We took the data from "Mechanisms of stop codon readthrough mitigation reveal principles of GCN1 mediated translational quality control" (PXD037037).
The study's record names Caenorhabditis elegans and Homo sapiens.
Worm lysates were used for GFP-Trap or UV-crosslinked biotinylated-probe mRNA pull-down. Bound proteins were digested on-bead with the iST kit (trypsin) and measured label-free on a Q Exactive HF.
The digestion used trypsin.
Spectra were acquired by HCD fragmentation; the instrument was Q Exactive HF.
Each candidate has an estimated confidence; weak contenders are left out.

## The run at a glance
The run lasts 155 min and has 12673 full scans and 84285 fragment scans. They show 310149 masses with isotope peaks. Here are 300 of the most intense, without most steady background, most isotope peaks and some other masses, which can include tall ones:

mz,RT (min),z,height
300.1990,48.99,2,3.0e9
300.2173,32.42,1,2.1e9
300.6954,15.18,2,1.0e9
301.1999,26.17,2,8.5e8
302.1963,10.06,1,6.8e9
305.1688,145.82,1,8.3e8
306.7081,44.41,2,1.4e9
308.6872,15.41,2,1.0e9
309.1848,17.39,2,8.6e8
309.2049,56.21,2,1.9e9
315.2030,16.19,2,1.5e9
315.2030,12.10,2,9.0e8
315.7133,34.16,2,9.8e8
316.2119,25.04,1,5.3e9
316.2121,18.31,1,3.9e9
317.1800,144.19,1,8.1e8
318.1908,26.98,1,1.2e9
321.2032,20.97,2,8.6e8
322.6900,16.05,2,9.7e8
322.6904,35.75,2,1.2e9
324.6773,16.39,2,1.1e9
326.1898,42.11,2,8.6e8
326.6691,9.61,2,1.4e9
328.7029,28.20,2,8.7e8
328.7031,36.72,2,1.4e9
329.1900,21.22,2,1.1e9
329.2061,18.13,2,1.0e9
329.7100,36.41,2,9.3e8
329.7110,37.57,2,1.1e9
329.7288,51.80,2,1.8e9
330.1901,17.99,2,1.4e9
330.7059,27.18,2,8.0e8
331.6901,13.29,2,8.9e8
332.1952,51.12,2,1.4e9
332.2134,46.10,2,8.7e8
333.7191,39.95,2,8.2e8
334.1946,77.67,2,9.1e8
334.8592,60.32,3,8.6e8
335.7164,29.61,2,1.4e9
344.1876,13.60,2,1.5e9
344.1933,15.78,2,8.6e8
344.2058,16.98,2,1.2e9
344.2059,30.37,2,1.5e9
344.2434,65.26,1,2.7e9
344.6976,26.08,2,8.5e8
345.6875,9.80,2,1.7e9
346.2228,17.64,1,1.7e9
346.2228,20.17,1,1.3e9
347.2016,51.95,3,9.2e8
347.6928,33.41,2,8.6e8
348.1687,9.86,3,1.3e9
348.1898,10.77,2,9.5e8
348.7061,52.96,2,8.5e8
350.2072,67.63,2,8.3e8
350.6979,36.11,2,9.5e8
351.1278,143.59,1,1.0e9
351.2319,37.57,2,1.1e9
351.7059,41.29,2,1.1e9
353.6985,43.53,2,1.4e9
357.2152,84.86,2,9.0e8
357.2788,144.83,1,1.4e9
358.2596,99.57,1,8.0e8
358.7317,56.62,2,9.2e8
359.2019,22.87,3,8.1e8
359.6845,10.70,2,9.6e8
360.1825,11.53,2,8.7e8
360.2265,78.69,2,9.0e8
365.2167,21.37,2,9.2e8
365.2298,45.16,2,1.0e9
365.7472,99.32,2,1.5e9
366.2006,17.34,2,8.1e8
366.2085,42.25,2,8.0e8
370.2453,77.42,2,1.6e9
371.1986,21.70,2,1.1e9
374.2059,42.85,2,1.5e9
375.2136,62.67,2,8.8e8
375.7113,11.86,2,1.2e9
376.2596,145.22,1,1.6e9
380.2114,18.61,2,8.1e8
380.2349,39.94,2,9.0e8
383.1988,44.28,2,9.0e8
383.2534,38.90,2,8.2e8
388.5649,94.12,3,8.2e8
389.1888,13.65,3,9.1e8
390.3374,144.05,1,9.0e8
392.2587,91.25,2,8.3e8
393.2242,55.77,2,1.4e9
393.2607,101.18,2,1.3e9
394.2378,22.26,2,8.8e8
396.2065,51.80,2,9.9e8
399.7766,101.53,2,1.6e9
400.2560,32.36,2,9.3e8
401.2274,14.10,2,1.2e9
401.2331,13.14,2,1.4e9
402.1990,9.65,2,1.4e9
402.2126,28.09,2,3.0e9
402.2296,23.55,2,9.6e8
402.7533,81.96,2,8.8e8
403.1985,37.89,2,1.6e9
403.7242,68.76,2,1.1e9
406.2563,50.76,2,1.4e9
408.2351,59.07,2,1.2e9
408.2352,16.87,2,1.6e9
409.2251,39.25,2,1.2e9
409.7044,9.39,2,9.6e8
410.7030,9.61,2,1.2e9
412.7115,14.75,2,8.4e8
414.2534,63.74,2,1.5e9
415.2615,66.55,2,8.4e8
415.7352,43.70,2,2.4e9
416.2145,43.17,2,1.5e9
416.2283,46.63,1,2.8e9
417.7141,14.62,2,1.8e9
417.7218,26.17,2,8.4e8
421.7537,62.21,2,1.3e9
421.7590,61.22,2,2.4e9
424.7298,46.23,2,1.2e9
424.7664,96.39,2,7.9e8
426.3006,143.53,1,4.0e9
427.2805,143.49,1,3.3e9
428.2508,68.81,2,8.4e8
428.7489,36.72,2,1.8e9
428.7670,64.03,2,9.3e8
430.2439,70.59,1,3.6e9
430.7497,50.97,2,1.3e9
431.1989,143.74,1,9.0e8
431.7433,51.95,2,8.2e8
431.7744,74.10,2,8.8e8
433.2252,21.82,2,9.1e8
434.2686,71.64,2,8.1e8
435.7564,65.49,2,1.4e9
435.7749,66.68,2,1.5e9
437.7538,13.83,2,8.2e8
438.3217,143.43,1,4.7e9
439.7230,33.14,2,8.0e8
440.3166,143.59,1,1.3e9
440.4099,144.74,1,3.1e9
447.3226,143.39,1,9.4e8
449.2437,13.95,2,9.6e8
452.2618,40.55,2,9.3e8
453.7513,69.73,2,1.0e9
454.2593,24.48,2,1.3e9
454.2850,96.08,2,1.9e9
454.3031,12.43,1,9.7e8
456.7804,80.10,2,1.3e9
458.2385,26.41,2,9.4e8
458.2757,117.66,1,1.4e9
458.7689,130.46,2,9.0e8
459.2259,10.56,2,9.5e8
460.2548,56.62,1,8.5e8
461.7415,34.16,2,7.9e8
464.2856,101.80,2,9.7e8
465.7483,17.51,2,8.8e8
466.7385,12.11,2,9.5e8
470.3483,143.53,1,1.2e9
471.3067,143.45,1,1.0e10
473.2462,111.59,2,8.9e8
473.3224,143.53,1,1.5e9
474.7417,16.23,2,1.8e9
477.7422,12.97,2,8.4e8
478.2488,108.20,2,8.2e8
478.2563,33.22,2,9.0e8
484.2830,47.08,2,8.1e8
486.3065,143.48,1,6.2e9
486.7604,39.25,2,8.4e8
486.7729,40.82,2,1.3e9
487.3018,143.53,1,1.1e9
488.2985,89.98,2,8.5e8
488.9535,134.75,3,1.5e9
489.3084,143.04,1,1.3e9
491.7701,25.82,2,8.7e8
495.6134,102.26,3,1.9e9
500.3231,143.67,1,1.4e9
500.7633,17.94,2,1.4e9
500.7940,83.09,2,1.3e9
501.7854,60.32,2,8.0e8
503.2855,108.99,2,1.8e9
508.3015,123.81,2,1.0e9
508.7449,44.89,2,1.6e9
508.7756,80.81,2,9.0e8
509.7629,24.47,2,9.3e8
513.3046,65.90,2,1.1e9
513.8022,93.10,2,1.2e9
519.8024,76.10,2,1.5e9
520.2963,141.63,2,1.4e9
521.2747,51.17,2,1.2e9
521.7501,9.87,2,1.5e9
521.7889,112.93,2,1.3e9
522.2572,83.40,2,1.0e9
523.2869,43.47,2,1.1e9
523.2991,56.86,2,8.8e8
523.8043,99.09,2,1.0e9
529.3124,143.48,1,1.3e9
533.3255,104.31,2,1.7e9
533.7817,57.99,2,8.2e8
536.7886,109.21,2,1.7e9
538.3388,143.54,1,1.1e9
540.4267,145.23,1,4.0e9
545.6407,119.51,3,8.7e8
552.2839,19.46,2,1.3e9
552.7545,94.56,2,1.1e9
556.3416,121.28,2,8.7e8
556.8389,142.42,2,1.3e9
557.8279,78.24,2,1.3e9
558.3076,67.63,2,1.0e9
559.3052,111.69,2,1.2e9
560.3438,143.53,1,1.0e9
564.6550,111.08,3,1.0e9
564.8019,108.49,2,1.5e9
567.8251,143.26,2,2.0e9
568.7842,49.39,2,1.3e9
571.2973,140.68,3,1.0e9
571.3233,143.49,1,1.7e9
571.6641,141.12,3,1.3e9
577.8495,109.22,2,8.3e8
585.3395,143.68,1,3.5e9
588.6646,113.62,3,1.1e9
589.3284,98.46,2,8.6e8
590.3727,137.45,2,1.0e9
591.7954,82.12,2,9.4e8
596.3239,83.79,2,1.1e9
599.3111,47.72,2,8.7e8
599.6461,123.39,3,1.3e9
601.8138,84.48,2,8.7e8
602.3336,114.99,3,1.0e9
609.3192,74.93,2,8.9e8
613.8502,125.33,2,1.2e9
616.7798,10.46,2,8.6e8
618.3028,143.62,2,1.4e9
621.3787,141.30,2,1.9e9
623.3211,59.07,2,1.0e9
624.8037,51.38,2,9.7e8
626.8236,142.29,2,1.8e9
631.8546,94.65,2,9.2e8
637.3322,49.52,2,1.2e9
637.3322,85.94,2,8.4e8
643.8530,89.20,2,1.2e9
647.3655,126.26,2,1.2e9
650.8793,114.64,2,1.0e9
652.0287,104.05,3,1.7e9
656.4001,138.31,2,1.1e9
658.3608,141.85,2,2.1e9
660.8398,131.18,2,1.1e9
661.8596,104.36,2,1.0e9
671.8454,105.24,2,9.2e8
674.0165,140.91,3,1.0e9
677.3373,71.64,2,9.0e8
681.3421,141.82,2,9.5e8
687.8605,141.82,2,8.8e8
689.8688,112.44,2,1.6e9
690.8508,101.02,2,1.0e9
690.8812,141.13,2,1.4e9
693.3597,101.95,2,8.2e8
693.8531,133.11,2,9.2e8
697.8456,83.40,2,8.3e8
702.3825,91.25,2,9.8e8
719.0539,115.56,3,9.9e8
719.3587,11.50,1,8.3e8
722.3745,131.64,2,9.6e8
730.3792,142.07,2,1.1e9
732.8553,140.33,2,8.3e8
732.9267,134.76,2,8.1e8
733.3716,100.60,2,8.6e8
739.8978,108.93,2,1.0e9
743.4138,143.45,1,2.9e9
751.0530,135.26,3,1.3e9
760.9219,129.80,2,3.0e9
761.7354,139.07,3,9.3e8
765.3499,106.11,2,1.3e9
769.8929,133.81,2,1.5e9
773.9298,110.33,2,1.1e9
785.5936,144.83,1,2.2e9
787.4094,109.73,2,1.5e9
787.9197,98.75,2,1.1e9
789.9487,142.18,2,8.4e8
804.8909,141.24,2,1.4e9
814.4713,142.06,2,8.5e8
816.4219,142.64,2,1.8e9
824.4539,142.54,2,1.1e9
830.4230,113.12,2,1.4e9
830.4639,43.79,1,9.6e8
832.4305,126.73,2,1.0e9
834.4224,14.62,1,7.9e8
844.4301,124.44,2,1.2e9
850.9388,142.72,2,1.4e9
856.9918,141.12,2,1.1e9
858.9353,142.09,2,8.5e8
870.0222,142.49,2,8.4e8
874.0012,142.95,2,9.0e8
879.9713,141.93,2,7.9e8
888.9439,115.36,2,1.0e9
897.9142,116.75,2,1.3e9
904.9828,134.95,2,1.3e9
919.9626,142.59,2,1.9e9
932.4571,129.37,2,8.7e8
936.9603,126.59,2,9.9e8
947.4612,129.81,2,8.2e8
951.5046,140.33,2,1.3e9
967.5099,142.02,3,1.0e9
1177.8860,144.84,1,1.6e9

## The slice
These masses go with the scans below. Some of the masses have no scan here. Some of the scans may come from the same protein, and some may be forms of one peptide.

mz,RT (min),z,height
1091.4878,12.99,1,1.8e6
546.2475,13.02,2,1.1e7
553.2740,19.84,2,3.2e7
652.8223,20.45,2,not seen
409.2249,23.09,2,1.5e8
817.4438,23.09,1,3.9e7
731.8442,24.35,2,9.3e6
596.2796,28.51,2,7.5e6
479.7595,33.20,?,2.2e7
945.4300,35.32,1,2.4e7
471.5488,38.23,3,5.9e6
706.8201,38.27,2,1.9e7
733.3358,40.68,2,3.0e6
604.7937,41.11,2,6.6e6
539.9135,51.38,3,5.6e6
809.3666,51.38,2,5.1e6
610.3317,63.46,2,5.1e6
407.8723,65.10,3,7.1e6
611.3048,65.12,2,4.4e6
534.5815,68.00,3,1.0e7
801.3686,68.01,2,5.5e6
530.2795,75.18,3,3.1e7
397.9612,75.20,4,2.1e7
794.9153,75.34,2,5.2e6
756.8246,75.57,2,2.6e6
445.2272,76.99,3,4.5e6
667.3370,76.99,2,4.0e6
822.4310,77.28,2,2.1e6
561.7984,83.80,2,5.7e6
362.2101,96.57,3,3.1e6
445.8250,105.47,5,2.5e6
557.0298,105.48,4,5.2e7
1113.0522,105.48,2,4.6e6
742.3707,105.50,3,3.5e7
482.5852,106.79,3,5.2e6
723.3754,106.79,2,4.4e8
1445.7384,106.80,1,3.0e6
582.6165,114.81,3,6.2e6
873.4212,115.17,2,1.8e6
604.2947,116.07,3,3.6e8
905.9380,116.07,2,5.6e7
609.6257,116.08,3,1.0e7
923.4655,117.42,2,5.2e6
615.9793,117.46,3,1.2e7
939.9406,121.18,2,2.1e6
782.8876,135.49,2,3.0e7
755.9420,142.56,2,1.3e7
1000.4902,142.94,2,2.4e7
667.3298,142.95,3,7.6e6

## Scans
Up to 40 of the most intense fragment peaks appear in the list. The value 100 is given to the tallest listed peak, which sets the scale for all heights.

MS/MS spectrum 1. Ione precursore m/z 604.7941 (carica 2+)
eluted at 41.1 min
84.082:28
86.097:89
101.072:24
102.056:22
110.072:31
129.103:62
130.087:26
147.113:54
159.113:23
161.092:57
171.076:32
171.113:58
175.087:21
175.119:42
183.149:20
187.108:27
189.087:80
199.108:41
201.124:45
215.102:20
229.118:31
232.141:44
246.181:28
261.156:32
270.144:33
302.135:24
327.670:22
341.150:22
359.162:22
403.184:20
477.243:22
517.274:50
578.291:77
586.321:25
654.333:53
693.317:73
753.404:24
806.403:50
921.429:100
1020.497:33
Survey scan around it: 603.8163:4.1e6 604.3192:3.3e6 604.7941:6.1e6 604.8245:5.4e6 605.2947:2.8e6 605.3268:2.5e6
Leading candidate: TSVDLDTSTNR [99%]
Matched peaks: 921.43 is y8; 86.10 is immonium L/I; 189.09 is b2; 578.29 is y5; 693.32 is y6; 161.09 is a2; 806.40 is y7; 201.12 is internal DL-CO; 175.12 is y1; 1020.50 is y9; 270.14 is b3-H2O; 171.08 is b2-H2O; 229.12 is internal DL; 187.11 is internal SV; 302.14 is internal SVD; 159.11 is internal SV-CO; 477.24 is y4; 215.10 is internal VD; 403.18 is b4

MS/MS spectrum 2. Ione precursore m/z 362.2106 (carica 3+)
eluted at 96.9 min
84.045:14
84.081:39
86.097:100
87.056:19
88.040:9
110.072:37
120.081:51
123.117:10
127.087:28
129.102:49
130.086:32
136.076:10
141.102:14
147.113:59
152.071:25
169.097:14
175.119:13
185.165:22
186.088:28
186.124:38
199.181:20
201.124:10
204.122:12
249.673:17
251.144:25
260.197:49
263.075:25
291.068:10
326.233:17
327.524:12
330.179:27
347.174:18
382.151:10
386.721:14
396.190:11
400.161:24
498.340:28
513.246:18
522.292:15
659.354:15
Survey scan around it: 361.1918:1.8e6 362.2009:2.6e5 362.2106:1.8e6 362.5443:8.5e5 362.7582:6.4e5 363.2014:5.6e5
Leading candidate: NVVIHFDLK [99%]
Matched peaks: 86.10 is immonium L/I; 147.11 is y1; 120.08 is immonium F; 129.10 is y1-H2O; 260.20 is y2; 84.08 is immonium K-NH3; 186.12 is a2; 110.07 is immonium H; 130.09 is y1-NH3; 330.18 is y5^2; 400.16 is internal HFD; 87.06 is a1; 513.25 is internal IHFD; 522.29 is y4; 659.35 is y5; 386.72 is y6^2; 88.04 is immonium D

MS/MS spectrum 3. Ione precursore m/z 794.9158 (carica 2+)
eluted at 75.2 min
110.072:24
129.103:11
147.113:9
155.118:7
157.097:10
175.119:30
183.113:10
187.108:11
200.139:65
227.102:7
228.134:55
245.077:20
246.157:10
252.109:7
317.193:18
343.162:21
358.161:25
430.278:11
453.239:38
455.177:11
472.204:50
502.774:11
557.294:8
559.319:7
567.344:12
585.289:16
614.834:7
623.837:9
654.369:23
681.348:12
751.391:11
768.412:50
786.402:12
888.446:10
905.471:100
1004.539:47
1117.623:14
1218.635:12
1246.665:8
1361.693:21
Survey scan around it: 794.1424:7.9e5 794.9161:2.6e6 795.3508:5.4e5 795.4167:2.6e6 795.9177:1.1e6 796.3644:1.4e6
Leading candidate: NLDELVHNSHLAAR [99%]
Matched peaks: 905.47 is y8; 200.14 is a2; 228.13 is b2; 768.41 is y7; 472.20 is b4; 1004.54 is y9; 453.24 is y8^2; 175.12 is y1; 358.16 is internal LDE; 110.07 is immonium H; 654.37 is y6; 343.16 is b3; 1361.69 is y12; 245.08 is internal DE; 317.19 is y3; 585.29 is b5; 1117.62 is y10; 786.40 is parent-NH3^2; 681.35 is y12^2; 455.18 is b4-NH3; 751.39 is y7-NH3; 430.28 is y4; 502.77 is y9^2; 888.45 is y8-NH3; 246.16 is y2; 623.84 is y11^2; 1246.67 is y11; 557.29 is a5; 559.32 is y10^2; 614.83 is y11-H2O^2; 252.11 is internal HN

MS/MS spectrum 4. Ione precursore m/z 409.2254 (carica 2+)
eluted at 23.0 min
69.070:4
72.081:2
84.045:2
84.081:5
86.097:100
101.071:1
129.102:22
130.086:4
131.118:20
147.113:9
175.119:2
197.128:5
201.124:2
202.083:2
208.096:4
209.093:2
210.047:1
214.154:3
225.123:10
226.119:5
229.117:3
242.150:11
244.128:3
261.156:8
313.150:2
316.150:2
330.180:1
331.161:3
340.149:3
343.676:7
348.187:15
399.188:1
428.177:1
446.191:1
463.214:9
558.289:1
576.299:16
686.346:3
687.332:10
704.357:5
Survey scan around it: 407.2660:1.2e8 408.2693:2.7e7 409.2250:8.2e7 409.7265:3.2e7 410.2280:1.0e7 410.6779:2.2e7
Leading candidate: IQLDSNK [99%]
Matched peaks: 86.10 is immonium L/I; 129.10 is y1-H2O; 576.30 is y5; 348.19 is y3; 242.15 is b2; 225.12 is b2-NH3; 687.33 is y6-NH3; 147.11 is y1; 463.21 is y4; 261.16 is y2; 343.68 is y6-H2O^2; 84.08 is immonium K-NH3; 704.36 is y6; 130.09 is y1-NH3; 244.13 is y2-NH3; 686.35 is y6-H2O; 229.12 is internal LD; 214.15 is a2; 331.16 is y3-NH3; 202.08 is internal SN; 84.05 is immonium Q-NH3; 316.15 is internal LDS; 201.12 is internal LD-CO; 101.07 is immonium Q; 330.18 is y3-H2O; 558.29 is y5-H2O; 446.19 is y4-NH3

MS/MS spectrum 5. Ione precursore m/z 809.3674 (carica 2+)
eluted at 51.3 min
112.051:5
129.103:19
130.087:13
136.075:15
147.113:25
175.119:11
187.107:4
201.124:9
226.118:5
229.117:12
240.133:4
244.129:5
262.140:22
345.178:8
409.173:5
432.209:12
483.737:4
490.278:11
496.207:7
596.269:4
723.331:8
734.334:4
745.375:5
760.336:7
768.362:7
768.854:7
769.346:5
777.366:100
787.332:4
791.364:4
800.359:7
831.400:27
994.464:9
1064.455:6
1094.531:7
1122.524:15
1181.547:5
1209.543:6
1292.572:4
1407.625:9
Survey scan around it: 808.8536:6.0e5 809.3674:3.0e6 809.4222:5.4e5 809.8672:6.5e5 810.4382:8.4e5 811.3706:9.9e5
Leading candidate: YGLRPEDYQSM(ox)DK [99%]
Matched peaks: 777.37 is parent-CH4SO^2; 831.40 is b7; 147.11 is y1; 262.14 is y2; 129.10 is y1-H2O; 1122.52 is b9; 136.08 is immonium Y; 130.09 is y1-NH3; 432.21 is y4-CH4SO; 490.28 is b4; 994.46 is b8; 1407.63 is b12-CH4SO; 723.33 is y6-CH4SO; 345.18 is y3-CH4SO; 800.36 is parent-H2O^2; 496.21 is y4; 1094.53 is a9; 1064.46 is y9-CH4SO; 244.13 is y2-H2O; 409.17 is y3; 787.33 is y6; 596.27 is b10-H2O^2

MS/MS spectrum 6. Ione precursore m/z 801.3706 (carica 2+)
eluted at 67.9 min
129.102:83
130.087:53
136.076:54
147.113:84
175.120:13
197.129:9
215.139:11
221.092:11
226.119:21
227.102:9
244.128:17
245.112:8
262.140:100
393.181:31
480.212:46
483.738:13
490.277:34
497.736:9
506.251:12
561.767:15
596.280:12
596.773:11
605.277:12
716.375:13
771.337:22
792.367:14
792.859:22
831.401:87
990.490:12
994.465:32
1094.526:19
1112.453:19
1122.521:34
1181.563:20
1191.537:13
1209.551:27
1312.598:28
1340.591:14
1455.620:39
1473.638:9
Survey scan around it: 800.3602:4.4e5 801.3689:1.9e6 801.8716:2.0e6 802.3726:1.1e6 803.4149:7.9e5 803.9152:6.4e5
Against scan 5, this peptide measures about 15.99 Da lighter. Recurring here: scan 5's b4, b7, b8, b9, y1 and y2. Shifted by that mass: that scan's y3 to 393.18, y4 to 480.21, y6 to 771.34.
Leading candidate: YGLRPEDYQSMDK [99%]
Matched peaks: 262.14 is y2; 831.40 is b7; 147.11 is y1; 129.10 is y1-H2O; 136.08 is immonium Y; 130.09 is y1-NH3; 480.21 is y4; 1455.62 is b12; 490.28 is b4; 1122.52 is b9; 994.47 is b8; 393.18 is y3; 1312.60 is a11; 1209.55 is b10; 771.34 is y6; 792.86 is parent-NH3^2; 1181.56 is a10; 1094.53 is a9; 1112.45 is y9; 244.13 is y2-H2O; 561.77 is b9^2; 1340.59 is b11; 792.37 is parent-H2O^2; 716.38 is b6; 1191.54 is b10-H2O; 605.28 is b10^2; 596.28 is b10-H2O^2; 221.09 is b2; 596.77 is b10-NH3^2; 227.10 is internal PE; 497.74 is b8^2; 245.11 is y2-NH3

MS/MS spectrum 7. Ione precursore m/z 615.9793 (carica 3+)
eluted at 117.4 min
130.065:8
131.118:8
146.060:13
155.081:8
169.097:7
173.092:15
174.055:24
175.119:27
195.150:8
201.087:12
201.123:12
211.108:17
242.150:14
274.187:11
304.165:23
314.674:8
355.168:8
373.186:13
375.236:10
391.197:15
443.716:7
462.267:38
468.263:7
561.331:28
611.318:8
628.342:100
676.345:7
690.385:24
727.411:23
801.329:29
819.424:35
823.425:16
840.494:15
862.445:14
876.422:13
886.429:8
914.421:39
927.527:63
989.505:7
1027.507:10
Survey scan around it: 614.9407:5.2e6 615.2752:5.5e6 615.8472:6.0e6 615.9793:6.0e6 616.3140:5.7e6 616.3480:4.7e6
Leading candidate: AEAERDELIEEVSSLR [99%]
Matched peaks: 914.42 is b8; 462.27 is y4; 819.42 is y7; 561.33 is y5; 175.12 is y1; 690.39 is y6; 823.43 is y14^2; 173.09 is a2; 201.09 is b2; 1027.51 is b9; 375.24 is y3; 886.43 is a8

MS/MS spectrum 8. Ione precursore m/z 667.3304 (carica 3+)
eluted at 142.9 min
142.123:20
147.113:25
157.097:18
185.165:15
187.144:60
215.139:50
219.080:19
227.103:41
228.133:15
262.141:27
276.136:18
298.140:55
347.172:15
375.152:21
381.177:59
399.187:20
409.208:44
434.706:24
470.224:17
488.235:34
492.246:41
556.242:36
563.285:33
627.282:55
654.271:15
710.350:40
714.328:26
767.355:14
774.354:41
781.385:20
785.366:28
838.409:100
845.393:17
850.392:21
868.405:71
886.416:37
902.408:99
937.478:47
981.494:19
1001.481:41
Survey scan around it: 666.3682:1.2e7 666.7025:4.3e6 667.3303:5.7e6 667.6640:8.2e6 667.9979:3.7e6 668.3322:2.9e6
Leading candidate: LTGTDPEATIVGAFAM(ox)FDK [99%]
Matched peaks: 838.41 is y8-CH4SO; 902.41 is y8; 868.41 is b9-H2O; 187.14 is a2; 627.28 is y5; 298.14 is internal PEA; 215.14 is b2; 937.48 is y9-CH4SO; 409.21 is y3; 492.25 is y4-CH4SO; 1001.48 is y9; 774.35 is y6; 227.10 is internal PE; 710.35 is y6-CH4SO; 886.42 is b9; 556.24 is y4; 488.24 is b5; 563.29 is y5-CH4SO; 785.37 is b8; 262.14 is y2; 714.33 is b7; 147.11 is y1; 375.15 is internal TGTD; 399.19 is internal PEAT; 781.39 is y7-CH4SO; 981.49 is b10-H2O; 219.08 is internal AM(ox); 276.14 is internal GAF; 157.10 is internal VG; 470.22 is b5-H2O; 845.39 is y7; 228.13 is internal VGA; 347.17 is internal GAFA; 767.36 is b8-H2O

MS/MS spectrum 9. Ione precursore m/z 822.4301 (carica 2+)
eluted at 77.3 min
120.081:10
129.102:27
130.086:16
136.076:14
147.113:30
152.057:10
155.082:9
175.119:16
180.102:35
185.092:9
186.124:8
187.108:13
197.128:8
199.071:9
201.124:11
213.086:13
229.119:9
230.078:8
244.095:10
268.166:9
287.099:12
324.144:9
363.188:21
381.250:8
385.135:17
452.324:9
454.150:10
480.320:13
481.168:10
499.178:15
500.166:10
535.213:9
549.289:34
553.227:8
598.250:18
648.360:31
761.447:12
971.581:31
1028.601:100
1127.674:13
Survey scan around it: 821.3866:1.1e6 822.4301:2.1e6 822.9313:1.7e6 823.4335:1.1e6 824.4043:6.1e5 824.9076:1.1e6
Leading candidate: ETGDNVGPLIVK(cm)SEK [75%]; other [25%]
Matched peaks: 1028.60 is y9; 549.29 is y4; 971.58 is y8; 648.36 is y5; 147.11 is y1; 129.10 is y1-H2O; 363.19 is y3; 598.25 is b6-H2O; 385.14 is b4-H2O; 130.09 is y1-NH3; 499.18 is b5-H2O; 213.09 is b2-H2O; 1127.67 is y10; 287.10 is internal GDN; 761.45 is y6; 500.17 is b5-NH3; 155.08 is internal GP; 268.17 is internal GPL; 381.25 is internal GPLI; 230.08 is internal DN

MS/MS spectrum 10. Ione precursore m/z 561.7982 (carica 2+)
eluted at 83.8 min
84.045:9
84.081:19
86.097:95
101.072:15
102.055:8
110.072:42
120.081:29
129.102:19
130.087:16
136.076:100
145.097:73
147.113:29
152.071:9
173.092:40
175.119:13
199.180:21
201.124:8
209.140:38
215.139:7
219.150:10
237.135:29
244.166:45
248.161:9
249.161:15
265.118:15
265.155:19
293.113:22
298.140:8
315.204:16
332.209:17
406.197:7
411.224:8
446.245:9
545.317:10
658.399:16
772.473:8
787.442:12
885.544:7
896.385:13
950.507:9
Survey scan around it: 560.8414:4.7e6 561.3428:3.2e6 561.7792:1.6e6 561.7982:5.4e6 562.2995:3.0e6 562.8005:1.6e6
Leading candidate: TAYEIVMAPK [99%]
Matched peaks: 136.08 is immonium Y; 86.10 is immonium L/I; 145.10 is a2; 244.17 is y2; 173.09 is b2; 147.11 is y1; 293.11 is internal YE; 84.08 is immonium K-NH3; 129.10 is y1-H2O; 658.40 is y6; 315.20 is y3; 130.09 is y1-NH3; 265.12 is internal YE-CO; 787.44 is y7; 545.32 is y5; 446.25 is y4; 950.51 is y8; 84.05 is immonium E-H2O; 102.06 is immonium E; 406.20 is internal YEI

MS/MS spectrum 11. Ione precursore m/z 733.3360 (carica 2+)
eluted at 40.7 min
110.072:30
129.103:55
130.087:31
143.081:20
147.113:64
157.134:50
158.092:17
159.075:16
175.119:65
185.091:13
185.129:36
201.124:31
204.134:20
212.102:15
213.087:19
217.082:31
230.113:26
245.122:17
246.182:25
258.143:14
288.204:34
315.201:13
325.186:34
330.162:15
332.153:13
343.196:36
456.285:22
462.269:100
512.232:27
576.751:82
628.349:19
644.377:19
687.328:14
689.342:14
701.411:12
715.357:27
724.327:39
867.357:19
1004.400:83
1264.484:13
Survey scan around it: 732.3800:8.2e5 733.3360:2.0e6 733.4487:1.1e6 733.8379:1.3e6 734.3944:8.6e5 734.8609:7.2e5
Leading candidate: unassigned

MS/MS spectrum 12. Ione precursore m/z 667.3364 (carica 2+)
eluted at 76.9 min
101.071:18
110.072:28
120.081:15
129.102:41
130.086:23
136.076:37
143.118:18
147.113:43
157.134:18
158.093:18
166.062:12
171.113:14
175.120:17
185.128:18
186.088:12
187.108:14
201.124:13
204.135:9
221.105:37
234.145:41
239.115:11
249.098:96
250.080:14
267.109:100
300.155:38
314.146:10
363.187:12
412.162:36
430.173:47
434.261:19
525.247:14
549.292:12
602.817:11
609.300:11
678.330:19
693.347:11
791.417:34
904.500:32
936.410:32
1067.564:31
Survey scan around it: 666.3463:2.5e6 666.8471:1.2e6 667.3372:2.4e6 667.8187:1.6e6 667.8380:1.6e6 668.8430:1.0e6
Leading candidate: EHYLLEDSLSK [99%]
Matched peaks: 267.11 is b2; 249.10 is b2-H2O; 430.17 is b3; 147.11 is y1; 129.10 is y1-H2O; 234.15 is y2; 136.08 is immonium Y; 412.16 is b3-H2O; 791.42 is y7; 904.50 is y8; 1067.56 is y9; 110.07 is immonium H; 130.09 is y1-NH3; 434.26 is y4; 678.33 is y6; 525.25 is b4-H2O; 201.12 is internal SL; 549.29 is y5; 239.12 is a2; 602.82 is y10^2

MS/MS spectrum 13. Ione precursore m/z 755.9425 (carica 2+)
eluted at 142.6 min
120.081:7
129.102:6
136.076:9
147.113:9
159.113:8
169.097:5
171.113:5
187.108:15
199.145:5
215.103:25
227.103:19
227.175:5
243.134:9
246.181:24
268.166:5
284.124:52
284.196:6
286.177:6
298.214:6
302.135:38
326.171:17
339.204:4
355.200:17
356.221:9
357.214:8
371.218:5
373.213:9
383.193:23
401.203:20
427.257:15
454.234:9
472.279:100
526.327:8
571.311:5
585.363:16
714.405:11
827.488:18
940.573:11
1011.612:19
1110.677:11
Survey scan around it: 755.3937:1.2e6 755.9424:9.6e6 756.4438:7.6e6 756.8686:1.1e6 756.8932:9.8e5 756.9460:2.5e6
Leading candidate: VDSVVAILEIPEVK [99%]
Matched peaks: 472.28 is y4; 284.12 is b3-H2O; 302.14 is b3; 215.10 is b2; 246.18 is y2; 383.19 is b4-H2O; 401.20 is b4; 1011.61 is y9; 227.10 is internal PE; 827.49 is y7; 326.17 is internal PEV; 585.36 is y5; 187.11 is a2; 427.26 is internal AILE; 940.57 is y8; 714.41 is y6; 1110.68 is y10; 243.13 is internal LE; 356.22 is internal ILE; 147.11 is y1; 357.21 is y3-H2O; 286.18 is internal SVV; 284.20 is internal VAI; 129.10 is y1-H2O; 298.21 is internal AIL; 199.15 is internal VV; 571.31 is b6; 171.11 is internal VA; 227.18 is internal IL; 268.17 is internal SVV-H2O

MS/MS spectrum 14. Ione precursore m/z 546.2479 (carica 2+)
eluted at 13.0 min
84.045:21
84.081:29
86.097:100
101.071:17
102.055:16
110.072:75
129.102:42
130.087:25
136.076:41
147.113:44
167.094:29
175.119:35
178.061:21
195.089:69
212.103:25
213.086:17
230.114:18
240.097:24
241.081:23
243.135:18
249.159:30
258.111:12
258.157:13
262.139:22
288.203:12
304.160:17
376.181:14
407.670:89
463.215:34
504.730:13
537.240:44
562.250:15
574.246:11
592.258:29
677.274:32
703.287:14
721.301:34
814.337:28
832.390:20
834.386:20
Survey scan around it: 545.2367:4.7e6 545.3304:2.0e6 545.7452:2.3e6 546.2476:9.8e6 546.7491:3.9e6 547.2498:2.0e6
Leading candidate: QELEESNDK [99%]
Matched peaks: 86.10 is immonium L/I; 537.24 is parent-H2O^2; 147.11 is y1; 129.10 is y1-H2O; 463.22 is y4; 721.30 is y6; 592.26 is y5; 84.08 is immonium K-NH3; 130.09 is y1-NH3; 240.10 is b2-H2O; 241.08 is b2-NH3; 262.14 is y2; 84.05 is immonium E-H2O; 834.39 is y7; 230.11 is a2; 243.14 is internal EL; 101.07 is a1; 102.06 is immonium E; 703.29 is y6-H2O; 376.18 is y3; 258.11 is b2; 574.25 is y5-H2O

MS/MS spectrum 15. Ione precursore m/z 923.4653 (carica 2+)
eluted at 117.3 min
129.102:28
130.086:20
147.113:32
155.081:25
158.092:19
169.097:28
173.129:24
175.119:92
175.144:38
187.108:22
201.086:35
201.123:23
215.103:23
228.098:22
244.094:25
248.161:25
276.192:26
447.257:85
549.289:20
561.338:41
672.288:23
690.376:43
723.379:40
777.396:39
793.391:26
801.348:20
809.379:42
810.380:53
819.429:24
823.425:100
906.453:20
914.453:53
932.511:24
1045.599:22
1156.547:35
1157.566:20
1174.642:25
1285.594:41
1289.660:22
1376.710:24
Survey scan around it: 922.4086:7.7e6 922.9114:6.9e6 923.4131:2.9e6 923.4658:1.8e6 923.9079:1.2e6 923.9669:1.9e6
Same neutral mass as scan 7, in a different charge state and at about the same time. The peaks in common include scan 7's b2, y1, y5, y6, y7 and y14^2.
Leading candidate: AEAERDELIEEVSSLR [99%]
Matched peaks: 823.43 is y14^2; 175.12 is y1; 914.45 is parent-H2O^2; 690.38 is y6; 561.34 is y5; 1285.59 is b11; 723.38 is y12^2; 1156.55 is b10; 201.09 is b2; 169.10 is internal VS-H2O; 1174.64 is y10; 173.13 is internal SL-CO; 932.51 is y8; 819.43 is y7; 672.29 is b6; 201.12 is internal SL; 1045.60 is y9; 1289.66 is y11; 187.11 is internal VS; 801.35 is b7; 158.09 is y1-NH3

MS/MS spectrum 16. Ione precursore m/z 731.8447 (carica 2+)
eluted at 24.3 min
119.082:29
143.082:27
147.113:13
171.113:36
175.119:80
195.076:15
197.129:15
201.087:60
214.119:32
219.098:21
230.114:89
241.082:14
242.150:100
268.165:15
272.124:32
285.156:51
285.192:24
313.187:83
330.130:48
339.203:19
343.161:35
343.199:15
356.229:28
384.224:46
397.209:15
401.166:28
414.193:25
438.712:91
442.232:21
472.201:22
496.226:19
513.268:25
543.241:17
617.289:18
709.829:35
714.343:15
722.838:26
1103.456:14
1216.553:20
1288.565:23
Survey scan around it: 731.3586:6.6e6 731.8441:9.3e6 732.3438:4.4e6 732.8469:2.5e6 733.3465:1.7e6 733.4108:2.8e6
Leading candidate: TQLEDTEAERDR [90%]
Matched peaks: 438.71 is y7^2; 230.11 is b2; 175.12 is y1; 330.13 is internal EAE; 722.84 is parent-H2O^2; 1288.57 is b11; 1216.55 is y10-NH3; 496.23 is y8^2; 617.29 is y10^2; 343.20 is b3; 1103.46 is y9-NH3

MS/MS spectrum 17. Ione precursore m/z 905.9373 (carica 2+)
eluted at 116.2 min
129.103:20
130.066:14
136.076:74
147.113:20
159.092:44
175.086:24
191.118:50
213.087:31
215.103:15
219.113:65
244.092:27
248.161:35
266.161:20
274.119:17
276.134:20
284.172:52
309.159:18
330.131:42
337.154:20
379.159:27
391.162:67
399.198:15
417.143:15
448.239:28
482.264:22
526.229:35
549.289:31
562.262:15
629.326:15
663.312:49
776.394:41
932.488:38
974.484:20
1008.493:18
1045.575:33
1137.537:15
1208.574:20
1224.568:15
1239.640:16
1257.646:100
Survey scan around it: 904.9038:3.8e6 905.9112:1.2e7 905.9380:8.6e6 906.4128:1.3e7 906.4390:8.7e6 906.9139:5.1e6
Leading candidate: FAGDYPDLGVITYDHK [99%]
Matched peaks: 1257.65 is y11; 136.08 is immonium Y; 391.16 is b4; 219.11 is b2; 284.17 is y2; 191.12 is a2; 663.31 is y5; 776.39 is y6; 932.49 is y8; 1045.58 is y9; 213.09 is internal PD; 244.09 is internal AGD; 482.26 is internal PDLGV; 276.13 is b3; 129.10 is y1-H2O; 147.11 is y1; 266.16 is y2-H2O; 1239.64 is y11-H2O; 562.26 is y4; 399.20 is y3; 629.33 is y11^2

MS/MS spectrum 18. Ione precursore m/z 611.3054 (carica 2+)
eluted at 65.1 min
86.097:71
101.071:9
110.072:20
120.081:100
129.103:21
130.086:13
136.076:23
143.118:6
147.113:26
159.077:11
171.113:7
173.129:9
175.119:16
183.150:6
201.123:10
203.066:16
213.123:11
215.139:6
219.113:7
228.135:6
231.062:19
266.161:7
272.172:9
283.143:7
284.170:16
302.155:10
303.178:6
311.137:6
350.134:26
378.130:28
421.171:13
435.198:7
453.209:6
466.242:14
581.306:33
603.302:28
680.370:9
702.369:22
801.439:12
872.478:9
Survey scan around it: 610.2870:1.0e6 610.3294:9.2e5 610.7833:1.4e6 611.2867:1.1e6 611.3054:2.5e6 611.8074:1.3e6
Leading candidate: SDFAVVHYAGR [99%]
Matched peaks: 120.08 is immonium F; 603.30 is y5; 350.13 is b3; 136.08 is immonium Y; 702.37 is y6; 110.07 is immonium H; 175.12 is y1; 203.07 is b2; 466.24 is y4; 421.17 is b4; 801.44 is y7; 302.16 is y5^2; 872.48 is y8; 171.11 is internal AV; 219.11 is internal FA; 143.12 is internal AV-CO; 303.18 is y3

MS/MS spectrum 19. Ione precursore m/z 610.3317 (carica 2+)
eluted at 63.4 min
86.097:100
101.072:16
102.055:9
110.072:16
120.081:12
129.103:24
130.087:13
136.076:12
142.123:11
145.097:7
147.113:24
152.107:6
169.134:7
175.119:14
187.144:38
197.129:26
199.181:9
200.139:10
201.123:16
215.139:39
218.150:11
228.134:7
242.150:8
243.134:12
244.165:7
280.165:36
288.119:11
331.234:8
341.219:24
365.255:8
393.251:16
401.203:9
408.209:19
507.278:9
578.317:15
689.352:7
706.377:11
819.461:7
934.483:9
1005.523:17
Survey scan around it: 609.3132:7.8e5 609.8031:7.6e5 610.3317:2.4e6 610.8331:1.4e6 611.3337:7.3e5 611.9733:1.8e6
Leading candidate: LTADIQAVSSSK [99%]
Matched peaks: 86.10 is immonium L/I; 215.14 is b2; 187.14 is a2; 197.13 is b2-H2O; 129.10 is y1-H2O; 147.11 is y1; 408.21 is y4; 1005.52 is y10; 101.07 is immonium Q; 578.32 is y6; 130.09 is y1-NH3; 706.38 is y7; 288.12 is internal TAD; 507.28 is y5; 401.20 is b4; 934.48 is y9; 242.15 is internal IQ; 819.46 is y8; 689.35 is y7-NH3

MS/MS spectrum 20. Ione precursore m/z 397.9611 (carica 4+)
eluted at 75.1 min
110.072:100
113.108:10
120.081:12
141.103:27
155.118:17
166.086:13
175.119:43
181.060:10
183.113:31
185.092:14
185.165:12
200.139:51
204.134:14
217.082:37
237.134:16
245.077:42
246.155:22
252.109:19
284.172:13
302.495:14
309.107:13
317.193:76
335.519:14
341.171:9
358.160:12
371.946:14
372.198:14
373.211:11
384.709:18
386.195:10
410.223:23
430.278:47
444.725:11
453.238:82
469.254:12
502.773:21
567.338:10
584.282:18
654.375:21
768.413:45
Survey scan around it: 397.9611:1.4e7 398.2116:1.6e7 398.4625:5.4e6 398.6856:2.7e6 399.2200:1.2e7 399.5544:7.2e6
Same neutral mass as scan 3, in a different charge state and at about the same time. Recurring here: scan 3's y1, y2, y3, y4, y6, y7, y8^2 and y9^2.
Leading candidate: NLDELVHNSHLAAR [99%]
Matched peaks: 110.07 is immonium H; 453.24 is y8^2; 317.19 is y3; 200.14 is a2; 430.28 is y4; 768.41 is y7; 175.12 is y1; 245.08 is internal DE; 217.08 is internal DE-CO; 246.16 is y2; 654.38 is y6; 502.77 is y9^2; 252.11 is internal HN; 384.71 is y7^2; 237.13 is internal VH; 302.50 is y8^3; 335.52 is y9^3; 284.17 is y5^2; 358.16 is internal LDE; 373.21 is y10^3; 444.73 is y8-NH3^2; 567.34 is y5

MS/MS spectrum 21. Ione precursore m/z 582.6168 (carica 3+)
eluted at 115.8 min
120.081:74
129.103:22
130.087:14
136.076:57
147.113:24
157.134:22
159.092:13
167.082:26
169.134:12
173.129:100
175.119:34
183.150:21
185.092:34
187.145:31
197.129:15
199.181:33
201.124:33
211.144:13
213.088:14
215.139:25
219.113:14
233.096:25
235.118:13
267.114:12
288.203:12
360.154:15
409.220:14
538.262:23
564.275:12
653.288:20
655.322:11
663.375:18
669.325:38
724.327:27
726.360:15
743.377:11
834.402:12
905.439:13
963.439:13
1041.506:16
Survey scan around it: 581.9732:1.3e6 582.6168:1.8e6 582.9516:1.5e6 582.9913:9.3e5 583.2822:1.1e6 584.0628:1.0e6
Leading candidate: EMPPHIFAVADEAYR [99%]
Matched peaks: 120.08 is immonium F; 136.08 is immonium Y; 175.12 is y1; 724.33 is y6; 233.10 is a2; 538.26 is y4; 653.29 is y5; 1041.51 is y9; 409.22 is y3; 905.44 is b8-H2O; 834.40 is b7-H2O; 743.38 is y13^2

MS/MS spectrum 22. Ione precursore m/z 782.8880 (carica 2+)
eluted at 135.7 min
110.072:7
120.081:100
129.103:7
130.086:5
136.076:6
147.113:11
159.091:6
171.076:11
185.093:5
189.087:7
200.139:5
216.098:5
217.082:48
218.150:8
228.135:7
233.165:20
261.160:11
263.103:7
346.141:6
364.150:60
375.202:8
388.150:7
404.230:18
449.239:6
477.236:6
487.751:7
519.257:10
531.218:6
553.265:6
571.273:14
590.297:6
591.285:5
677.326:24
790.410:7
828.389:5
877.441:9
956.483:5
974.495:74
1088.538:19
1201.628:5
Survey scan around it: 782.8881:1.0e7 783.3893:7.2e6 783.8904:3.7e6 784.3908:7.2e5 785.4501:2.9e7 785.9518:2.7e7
Leading candidate: TDFLNPSISADWAK [99%]
Matched peaks: 120.08 is immonium F; 974.50 is y9; 364.15 is b3; 217.08 is b2; 677.33 is y6; 233.17 is internal FL-CO; 1088.54 is y10; 404.23 is y3; 571.27 is internal PSISAD; 261.16 is internal FL; 147.11 is y1; 519.26 is y4; 877.44 is y8; 218.15 is y2; 375.20 is internal FLN; 263.10 is internal DF; 189.09 is a2; 228.14 is internal LN; 487.75 is y9^2; 790.41 is y7; 129.10 is y1-H2O; 449.24 is a4; 590.30 is y5; 477.24 is b4; 346.14 is b3-H2O; 159.09 is immonium W; 130.09 is y1-NH3; 200.14 is y2-H2O; 956.48 is y9-H2O; 1201.63 is y11; 185.09 is internal PS

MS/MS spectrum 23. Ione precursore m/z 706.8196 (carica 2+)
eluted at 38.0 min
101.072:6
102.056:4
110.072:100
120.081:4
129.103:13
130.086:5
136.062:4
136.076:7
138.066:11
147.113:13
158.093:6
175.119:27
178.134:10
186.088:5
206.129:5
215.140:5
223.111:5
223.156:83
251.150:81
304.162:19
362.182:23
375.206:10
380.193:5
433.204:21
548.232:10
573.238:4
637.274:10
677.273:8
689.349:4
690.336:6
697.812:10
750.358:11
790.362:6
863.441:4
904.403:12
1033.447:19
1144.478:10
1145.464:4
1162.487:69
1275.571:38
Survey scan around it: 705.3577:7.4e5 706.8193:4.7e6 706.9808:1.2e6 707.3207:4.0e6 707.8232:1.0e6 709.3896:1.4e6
Leading candidate: HLEENLEDEER [99%]
Matched peaks: 110.07 is immonium H; 223.16 is a2; 251.15 is b2; 1162.49 is y9; 1275.57 is y10; 175.12 is y1; 362.18 is b3-H2O; 433.20 is y3; 304.16 is y2; 1033.45 is y8; 904.40 is y7; 697.81 is parent-H2O^2; 1144.48 is y9-H2O; 548.23 is y4; 677.27 is y5; 158.09 is y1-NH3; 790.36 is y6; 380.19 is b3; 1145.46 is y9-NH3; 573.24 is y9-NH3^2; 102.06 is immonium E

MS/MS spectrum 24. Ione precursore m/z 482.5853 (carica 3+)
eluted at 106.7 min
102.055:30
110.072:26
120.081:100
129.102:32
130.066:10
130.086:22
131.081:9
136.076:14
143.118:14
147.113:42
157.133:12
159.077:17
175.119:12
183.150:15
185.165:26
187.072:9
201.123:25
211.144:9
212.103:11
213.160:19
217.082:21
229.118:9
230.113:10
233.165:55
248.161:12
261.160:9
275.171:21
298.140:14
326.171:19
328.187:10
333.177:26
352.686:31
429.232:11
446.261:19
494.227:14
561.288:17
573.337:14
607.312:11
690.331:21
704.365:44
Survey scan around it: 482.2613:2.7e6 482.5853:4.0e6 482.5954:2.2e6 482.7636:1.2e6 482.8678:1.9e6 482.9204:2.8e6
Leading candidate: IVDTVDIEDIGEK [99%]
Matched peaks: 147.11 is y1; 129.10 is y1-H2O; 102.06 is immonium E; 185.17 is a2; 333.18 is y3; 130.09 is y1-NH3; 690.33 is y6; 446.26 is y4; 213.16 is b2; 561.29 is y5; 429.23 is b4; 130.07 is y2-NH3^2; 328.19 is b3

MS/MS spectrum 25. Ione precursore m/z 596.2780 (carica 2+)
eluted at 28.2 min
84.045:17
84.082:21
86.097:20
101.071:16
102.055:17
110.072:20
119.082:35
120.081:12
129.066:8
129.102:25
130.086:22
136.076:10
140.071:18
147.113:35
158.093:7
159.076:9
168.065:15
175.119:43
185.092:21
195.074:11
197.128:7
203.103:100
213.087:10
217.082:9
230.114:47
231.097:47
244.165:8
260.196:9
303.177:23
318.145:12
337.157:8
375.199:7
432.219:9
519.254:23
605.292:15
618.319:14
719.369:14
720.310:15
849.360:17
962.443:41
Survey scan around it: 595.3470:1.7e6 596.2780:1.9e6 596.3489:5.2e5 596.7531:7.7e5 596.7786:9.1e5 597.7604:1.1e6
Leading candidate: TQLEDTEAER [99%]
Matched peaks: 230.11 is b2; 175.12 is y1; 962.44 is y8; 86.10 is immonium L/I; 849.36 is y7; 84.05 is immonium E-H2O; 102.06 is immonium E; 101.07 is immonium Q; 720.31 is y6; 605.29 is y5; 213.09 is b2-NH3; 158.09 is y1-NH3; 375.20 is y3

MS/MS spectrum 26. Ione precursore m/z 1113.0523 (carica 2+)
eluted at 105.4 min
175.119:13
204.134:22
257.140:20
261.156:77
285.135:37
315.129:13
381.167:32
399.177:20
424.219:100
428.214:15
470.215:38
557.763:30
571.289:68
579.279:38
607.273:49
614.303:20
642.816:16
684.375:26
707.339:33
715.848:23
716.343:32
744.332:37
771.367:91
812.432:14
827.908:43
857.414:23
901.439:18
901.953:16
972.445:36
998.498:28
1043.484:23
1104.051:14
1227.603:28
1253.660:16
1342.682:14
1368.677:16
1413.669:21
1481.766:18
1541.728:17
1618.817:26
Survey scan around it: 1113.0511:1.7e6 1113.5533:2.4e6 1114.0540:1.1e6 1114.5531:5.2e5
Leading candidate: HFNAHHLDAALGEQLFYGGK [99%]
Matched peaks: 424.22 is y4; 771.37 is b14^2; 261.16 is y3; 571.29 is y5; 607.27 is b5; 827.91 is b15^2; 579.28 is a5; 470.22 is b4; 744.33 is b6; 285.14 is b2; 972.45 is b8; 707.34 is b13^2; 381.17 is b3-H2O; 716.34 is a6; 557.76 is b10^2; 998.50 is y9; 1227.60 is b11; 684.38 is y6; 1618.82 is y15; 857.41 is b7; 1043.48 is b9; 204.13 is y2; 1413.67 is b13; 399.18 is b3; 257.14 is a2; 614.30 is b11^2; 901.44 is b16^2; 1481.77 is y14; 1541.73 is b14; 642.82 is b12^2; 1368.68 is y13; 1253.66 is y12; 428.21 is internal LGEQ; 1104.05 is parent-H2O^2; 812.43 is y7; 315.13 is internal GEQ

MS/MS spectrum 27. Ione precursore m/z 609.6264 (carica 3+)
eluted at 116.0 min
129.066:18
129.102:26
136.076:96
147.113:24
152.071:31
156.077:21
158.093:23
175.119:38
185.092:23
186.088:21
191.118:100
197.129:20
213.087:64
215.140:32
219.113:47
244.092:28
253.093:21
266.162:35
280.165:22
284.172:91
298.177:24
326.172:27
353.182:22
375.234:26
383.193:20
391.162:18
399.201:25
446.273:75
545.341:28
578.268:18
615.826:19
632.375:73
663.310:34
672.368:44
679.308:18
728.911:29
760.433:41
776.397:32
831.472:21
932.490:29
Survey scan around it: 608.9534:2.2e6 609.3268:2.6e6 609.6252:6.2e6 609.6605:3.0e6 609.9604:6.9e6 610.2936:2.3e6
Compared with scan 17, the neutral mass is about 16.00 Da heavier. Shared peaks include that scan's b2, b4, y1, y2, y3, y5, y6 and y8.
Leading candidate: FAGDYP(ox)DLGVITYDHK [70%]; other [30%]
Matched peaks: 191.12 is a2; 136.08 is immonium Y; 284.17 is y2; 219.11 is b2; 266.16 is y2-H2O; 663.31 is y5; 776.40 is y6; 932.49 is y8; 244.09 is internal AGD; 129.10 is y1-H2O; 399.20 is y3; 147.11 is y1; 391.16 is b4

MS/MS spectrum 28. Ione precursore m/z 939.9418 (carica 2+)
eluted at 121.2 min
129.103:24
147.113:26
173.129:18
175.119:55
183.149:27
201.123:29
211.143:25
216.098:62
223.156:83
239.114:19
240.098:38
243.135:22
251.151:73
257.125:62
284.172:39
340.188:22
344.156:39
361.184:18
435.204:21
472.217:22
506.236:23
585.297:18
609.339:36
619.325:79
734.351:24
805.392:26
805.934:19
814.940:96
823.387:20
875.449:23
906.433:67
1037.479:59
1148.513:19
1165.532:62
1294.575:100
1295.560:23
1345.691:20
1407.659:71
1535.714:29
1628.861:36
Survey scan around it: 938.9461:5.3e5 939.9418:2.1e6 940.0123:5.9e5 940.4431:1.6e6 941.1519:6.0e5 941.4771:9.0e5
Leading candidate: SQQQLEQMTADLAMER [99%]
Matched peaks: 1294.58 is y11; 619.33 is y5; 1407.66 is y12; 906.43 is y8; 1165.53 is y10; 216.10 is b2; 257.13 is internal QQ; 1037.48 is y9; 175.12 is y1; 344.16 is b3; 1535.71 is y13; 805.39 is y7; 734.35 is y6; 506.24 is y4; 472.22 is b4; 243.14 is internal LE; 435.20 is y3; 823.39 is y14-H2O^2; 1148.51 is y10-NH3; 585.30 is b5

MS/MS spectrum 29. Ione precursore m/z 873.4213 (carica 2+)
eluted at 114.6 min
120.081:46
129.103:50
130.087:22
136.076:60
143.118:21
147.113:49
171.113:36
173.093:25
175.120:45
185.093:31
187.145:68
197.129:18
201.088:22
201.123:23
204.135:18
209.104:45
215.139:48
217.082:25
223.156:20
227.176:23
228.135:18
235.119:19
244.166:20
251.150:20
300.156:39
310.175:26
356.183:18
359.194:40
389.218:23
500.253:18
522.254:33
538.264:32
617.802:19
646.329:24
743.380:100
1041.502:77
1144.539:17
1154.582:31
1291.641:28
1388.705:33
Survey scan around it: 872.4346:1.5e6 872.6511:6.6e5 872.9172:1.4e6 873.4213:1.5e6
Same neutral mass as scan 21, at another charge. Recurring here: scan 21's y1, y4, y9 and y13^2.
Leading candidate: EMPPHIFAVADEAYR [99%]
Matched peaks: 743.38 is y13^2; 1041.50 is y9; 136.08 is immonium Y; 120.08 is immonium F; 175.12 is y1; 1388.71 is y12; 538.26 is y4; 1154.58 is y10; 1291.64 is y11; 646.33 is y11^2; 389.22 is internal FAVA

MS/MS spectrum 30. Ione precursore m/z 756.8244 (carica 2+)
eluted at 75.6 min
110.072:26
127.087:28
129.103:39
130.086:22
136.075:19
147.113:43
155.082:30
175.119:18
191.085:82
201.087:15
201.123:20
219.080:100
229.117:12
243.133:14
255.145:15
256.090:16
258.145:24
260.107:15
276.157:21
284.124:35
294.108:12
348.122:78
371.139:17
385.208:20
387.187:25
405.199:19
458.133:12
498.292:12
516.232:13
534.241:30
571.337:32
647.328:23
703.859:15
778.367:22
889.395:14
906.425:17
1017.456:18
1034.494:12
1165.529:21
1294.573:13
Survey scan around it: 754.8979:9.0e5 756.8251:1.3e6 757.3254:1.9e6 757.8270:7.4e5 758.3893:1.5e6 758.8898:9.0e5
Leading candidate: M(ox)AEMQQMLEEEK [99%]
Matched peaks: 219.08 is b2; 191.09 is a2; 348.12 is b3; 147.11 is y1; 129.10 is y1-H2O; 284.12 is b3-CH4SO; 155.08 is b2-CH4SO; 534.24 is y4; 387.19 is y3-H2O; 258.15 is y2-H2O; 647.33 is y5; 778.37 is y6; 130.09 is y1-NH3; 276.16 is y2; 1165.53 is y9; 405.20 is y3; 1017.46 is y8-NH3; 906.43 is y7; 201.09 is internal AE; 260.11 is internal MQ; 243.13 is internal LE; 889.40 is y7-NH3; 516.23 is y4-H2O; 1294.57 is y10; 1034.49 is y8

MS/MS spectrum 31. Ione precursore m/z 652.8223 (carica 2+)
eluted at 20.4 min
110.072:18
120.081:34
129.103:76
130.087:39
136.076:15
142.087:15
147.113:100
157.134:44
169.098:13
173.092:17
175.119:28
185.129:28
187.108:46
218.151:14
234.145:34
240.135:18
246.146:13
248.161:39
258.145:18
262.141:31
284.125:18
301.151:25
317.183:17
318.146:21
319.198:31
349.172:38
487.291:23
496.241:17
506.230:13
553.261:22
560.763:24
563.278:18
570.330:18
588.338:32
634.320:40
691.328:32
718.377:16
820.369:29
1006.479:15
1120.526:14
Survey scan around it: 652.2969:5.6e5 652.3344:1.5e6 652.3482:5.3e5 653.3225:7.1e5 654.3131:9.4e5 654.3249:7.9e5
Leading candidate: ALNK(cm)EGGEDVSK [75%]; other [25%]
Matched peaks: 147.11 is y1; 129.10 is y1-H2O; 157.13 is a2; 130.09 is y1-NH3; 234.15 is y2; 691.33 is y7; 820.37 is y8; 185.13 is b2; 560.76 is y10^2; 1006.48 is y9; 1120.53 is y10

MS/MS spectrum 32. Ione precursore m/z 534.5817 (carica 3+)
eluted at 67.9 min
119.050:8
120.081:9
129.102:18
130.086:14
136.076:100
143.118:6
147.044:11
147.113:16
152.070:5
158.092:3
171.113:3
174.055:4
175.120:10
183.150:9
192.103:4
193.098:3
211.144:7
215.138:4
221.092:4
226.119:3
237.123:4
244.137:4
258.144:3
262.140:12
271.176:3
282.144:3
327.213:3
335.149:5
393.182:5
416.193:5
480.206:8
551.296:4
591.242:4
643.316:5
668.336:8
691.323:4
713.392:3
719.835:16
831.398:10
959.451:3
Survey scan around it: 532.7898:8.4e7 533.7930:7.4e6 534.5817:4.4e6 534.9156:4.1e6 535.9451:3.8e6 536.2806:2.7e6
The same neutral mass as scan 6, in a different charge state and at about the same time. Shared peaks include that scan's b2, b7, y1, y2 and y3.
Leading candidate: YGLRPEDYQSMDK [99%]
Matched peaks: 136.08 is immonium Y; 129.10 is y1-H2O; 719.84 is y12^2; 147.11 is y1; 130.09 is y1-NH3; 262.14 is y2; 831.40 is b7; 143.12 is internal GL-CO; 393.18 is y3; 591.24 is y5-NH3; 691.32 is y11^2; 221.09 is b2; 327.21 is internal GLR; 171.11 is internal GL; 193.10 is a2

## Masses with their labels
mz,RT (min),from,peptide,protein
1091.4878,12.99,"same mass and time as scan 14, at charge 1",QELEESNDK,nmy-2
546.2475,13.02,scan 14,QELEESNDK,nmy-2
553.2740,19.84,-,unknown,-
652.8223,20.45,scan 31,ALNK(cm)EGGEDVSK (uncertain),"eef-1B.2, if the peptide is right"
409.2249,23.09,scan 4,IQLDSNK,klp-17
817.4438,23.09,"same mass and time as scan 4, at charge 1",IQLDSNK,klp-17
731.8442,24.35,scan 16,TQLEDTEAERDR,nmy-2
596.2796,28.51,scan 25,TQLEDTEAER,nmy-2
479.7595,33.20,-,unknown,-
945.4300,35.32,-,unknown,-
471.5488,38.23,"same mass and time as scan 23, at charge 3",HLEENLEDEER,nmy-2
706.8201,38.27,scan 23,HLEENLEDEER,nmy-2
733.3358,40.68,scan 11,unknown,-
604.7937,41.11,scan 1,TSVDLDTSTNR,nmy-2
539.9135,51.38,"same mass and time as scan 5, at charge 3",YGLRPEDYQSM(ox)DK,ndub-8
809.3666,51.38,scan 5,YGLRPEDYQSM(ox)DK,ndub-8
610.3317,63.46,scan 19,LTADIQAVSSSK,nmy-2
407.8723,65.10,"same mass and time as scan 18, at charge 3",SDFAVVHYAGR,nmy-2
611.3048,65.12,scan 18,SDFAVVHYAGR,nmy-2
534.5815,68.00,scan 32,YGLRPEDYQSMDK,ndub-8
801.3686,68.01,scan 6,YGLRPEDYQSMDK,ndub-8
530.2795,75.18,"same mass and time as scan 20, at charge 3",NLDELVHNSHLAAR,gop-3
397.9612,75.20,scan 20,NLDELVHNSHLAAR,gop-3
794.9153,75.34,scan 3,NLDELVHNSHLAAR,gop-3
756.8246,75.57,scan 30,M(ox)AEMQQMLEEEK,nmy-2
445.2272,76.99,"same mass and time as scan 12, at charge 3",EHYLLEDSLSK,nmy-2
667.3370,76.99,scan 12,EHYLLEDSLSK,nmy-2
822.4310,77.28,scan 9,ETGDNVGPLIVK(cm)SEK (uncertain),"klp-17, if the peptide is right"
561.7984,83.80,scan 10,TAYEIVMAPK,grd-3
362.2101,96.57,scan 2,NVVIHFDLK,hex-2
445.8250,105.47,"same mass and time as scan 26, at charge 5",HFNAHHLDAALGEQLFYGGK,eef-1B.2
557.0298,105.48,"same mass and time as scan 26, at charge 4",HFNAHHLDAALGEQLFYGGK,eef-1B.2
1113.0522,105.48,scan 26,HFNAHHLDAALGEQLFYGGK,eef-1B.2
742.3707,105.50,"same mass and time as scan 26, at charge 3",HFNAHHLDAALGEQLFYGGK,eef-1B.2
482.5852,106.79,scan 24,IVDTVDIEDIGEK,klp-17
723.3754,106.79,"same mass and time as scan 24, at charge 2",IVDTVDIEDIGEK,klp-17
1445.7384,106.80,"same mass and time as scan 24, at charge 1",IVDTVDIEDIGEK,klp-17
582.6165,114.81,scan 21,EMPPHIFAVADEAYR,nmy-2
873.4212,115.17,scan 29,EMPPHIFAVADEAYR,nmy-2
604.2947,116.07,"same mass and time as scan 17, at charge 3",FAGDYPDLGVITYDHK,ndub-8
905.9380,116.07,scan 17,FAGDYPDLGVITYDHK,ndub-8
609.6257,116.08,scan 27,FAGDYP(ox)DLGVITYDHK (uncertain),"ndub-8, if the peptide is right"
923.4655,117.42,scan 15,AEAERDELIEEVSSLR,nmy-2
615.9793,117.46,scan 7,AEAERDELIEEVSSLR,nmy-2
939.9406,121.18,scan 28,SQQQLEQMTADLAMER,nmy-2
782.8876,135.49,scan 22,TDFLNPSISADWAK,nmy-2
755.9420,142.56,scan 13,VDSVVAILEIPEVK,eif-3.E
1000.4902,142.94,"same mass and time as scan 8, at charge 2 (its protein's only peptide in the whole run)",LTGTDPEATIVGAFAM(ox)FDK,mlc-2 (rests on one peptide)
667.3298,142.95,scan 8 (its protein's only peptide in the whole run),LTGTDPEATIVGAFAM(ox)FDK,mlc-2 (rests on one peptide)

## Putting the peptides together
- Scans 1, 7, 12, 14, 15, 16, 18, 19, 21, 22, 23, 25, 28, 29 and 30: 13 peptides of Non-muscle myosin heavy chain II (nmy-2, Q22869). These scans cover residues 18-31, 150-164, 210-220, 308-318, 582-592, 964-974, 1163-1171, 1700-1711, 1714-1729, 1769-1784, 1858-1869 and 1891-1902 of its 2003 residues.
- Scans 4 and 24: 2 peptides of Kinesin like protein (klp-17, Q9NL51). These scans cover residues 75-94 of its 605 residues. Scan 9 may belong here too.
- Scans 5, 6, 17 and 32: 2 peptides of NADH dehydrogenase [ubiquinone] 1 beta subcomplex subunit 8, mitochondrial (ndub-8, Q9XWJ5). These scans cover residues 73-85 and 91-106 of its 215 residues. Scan 27 may belong here too.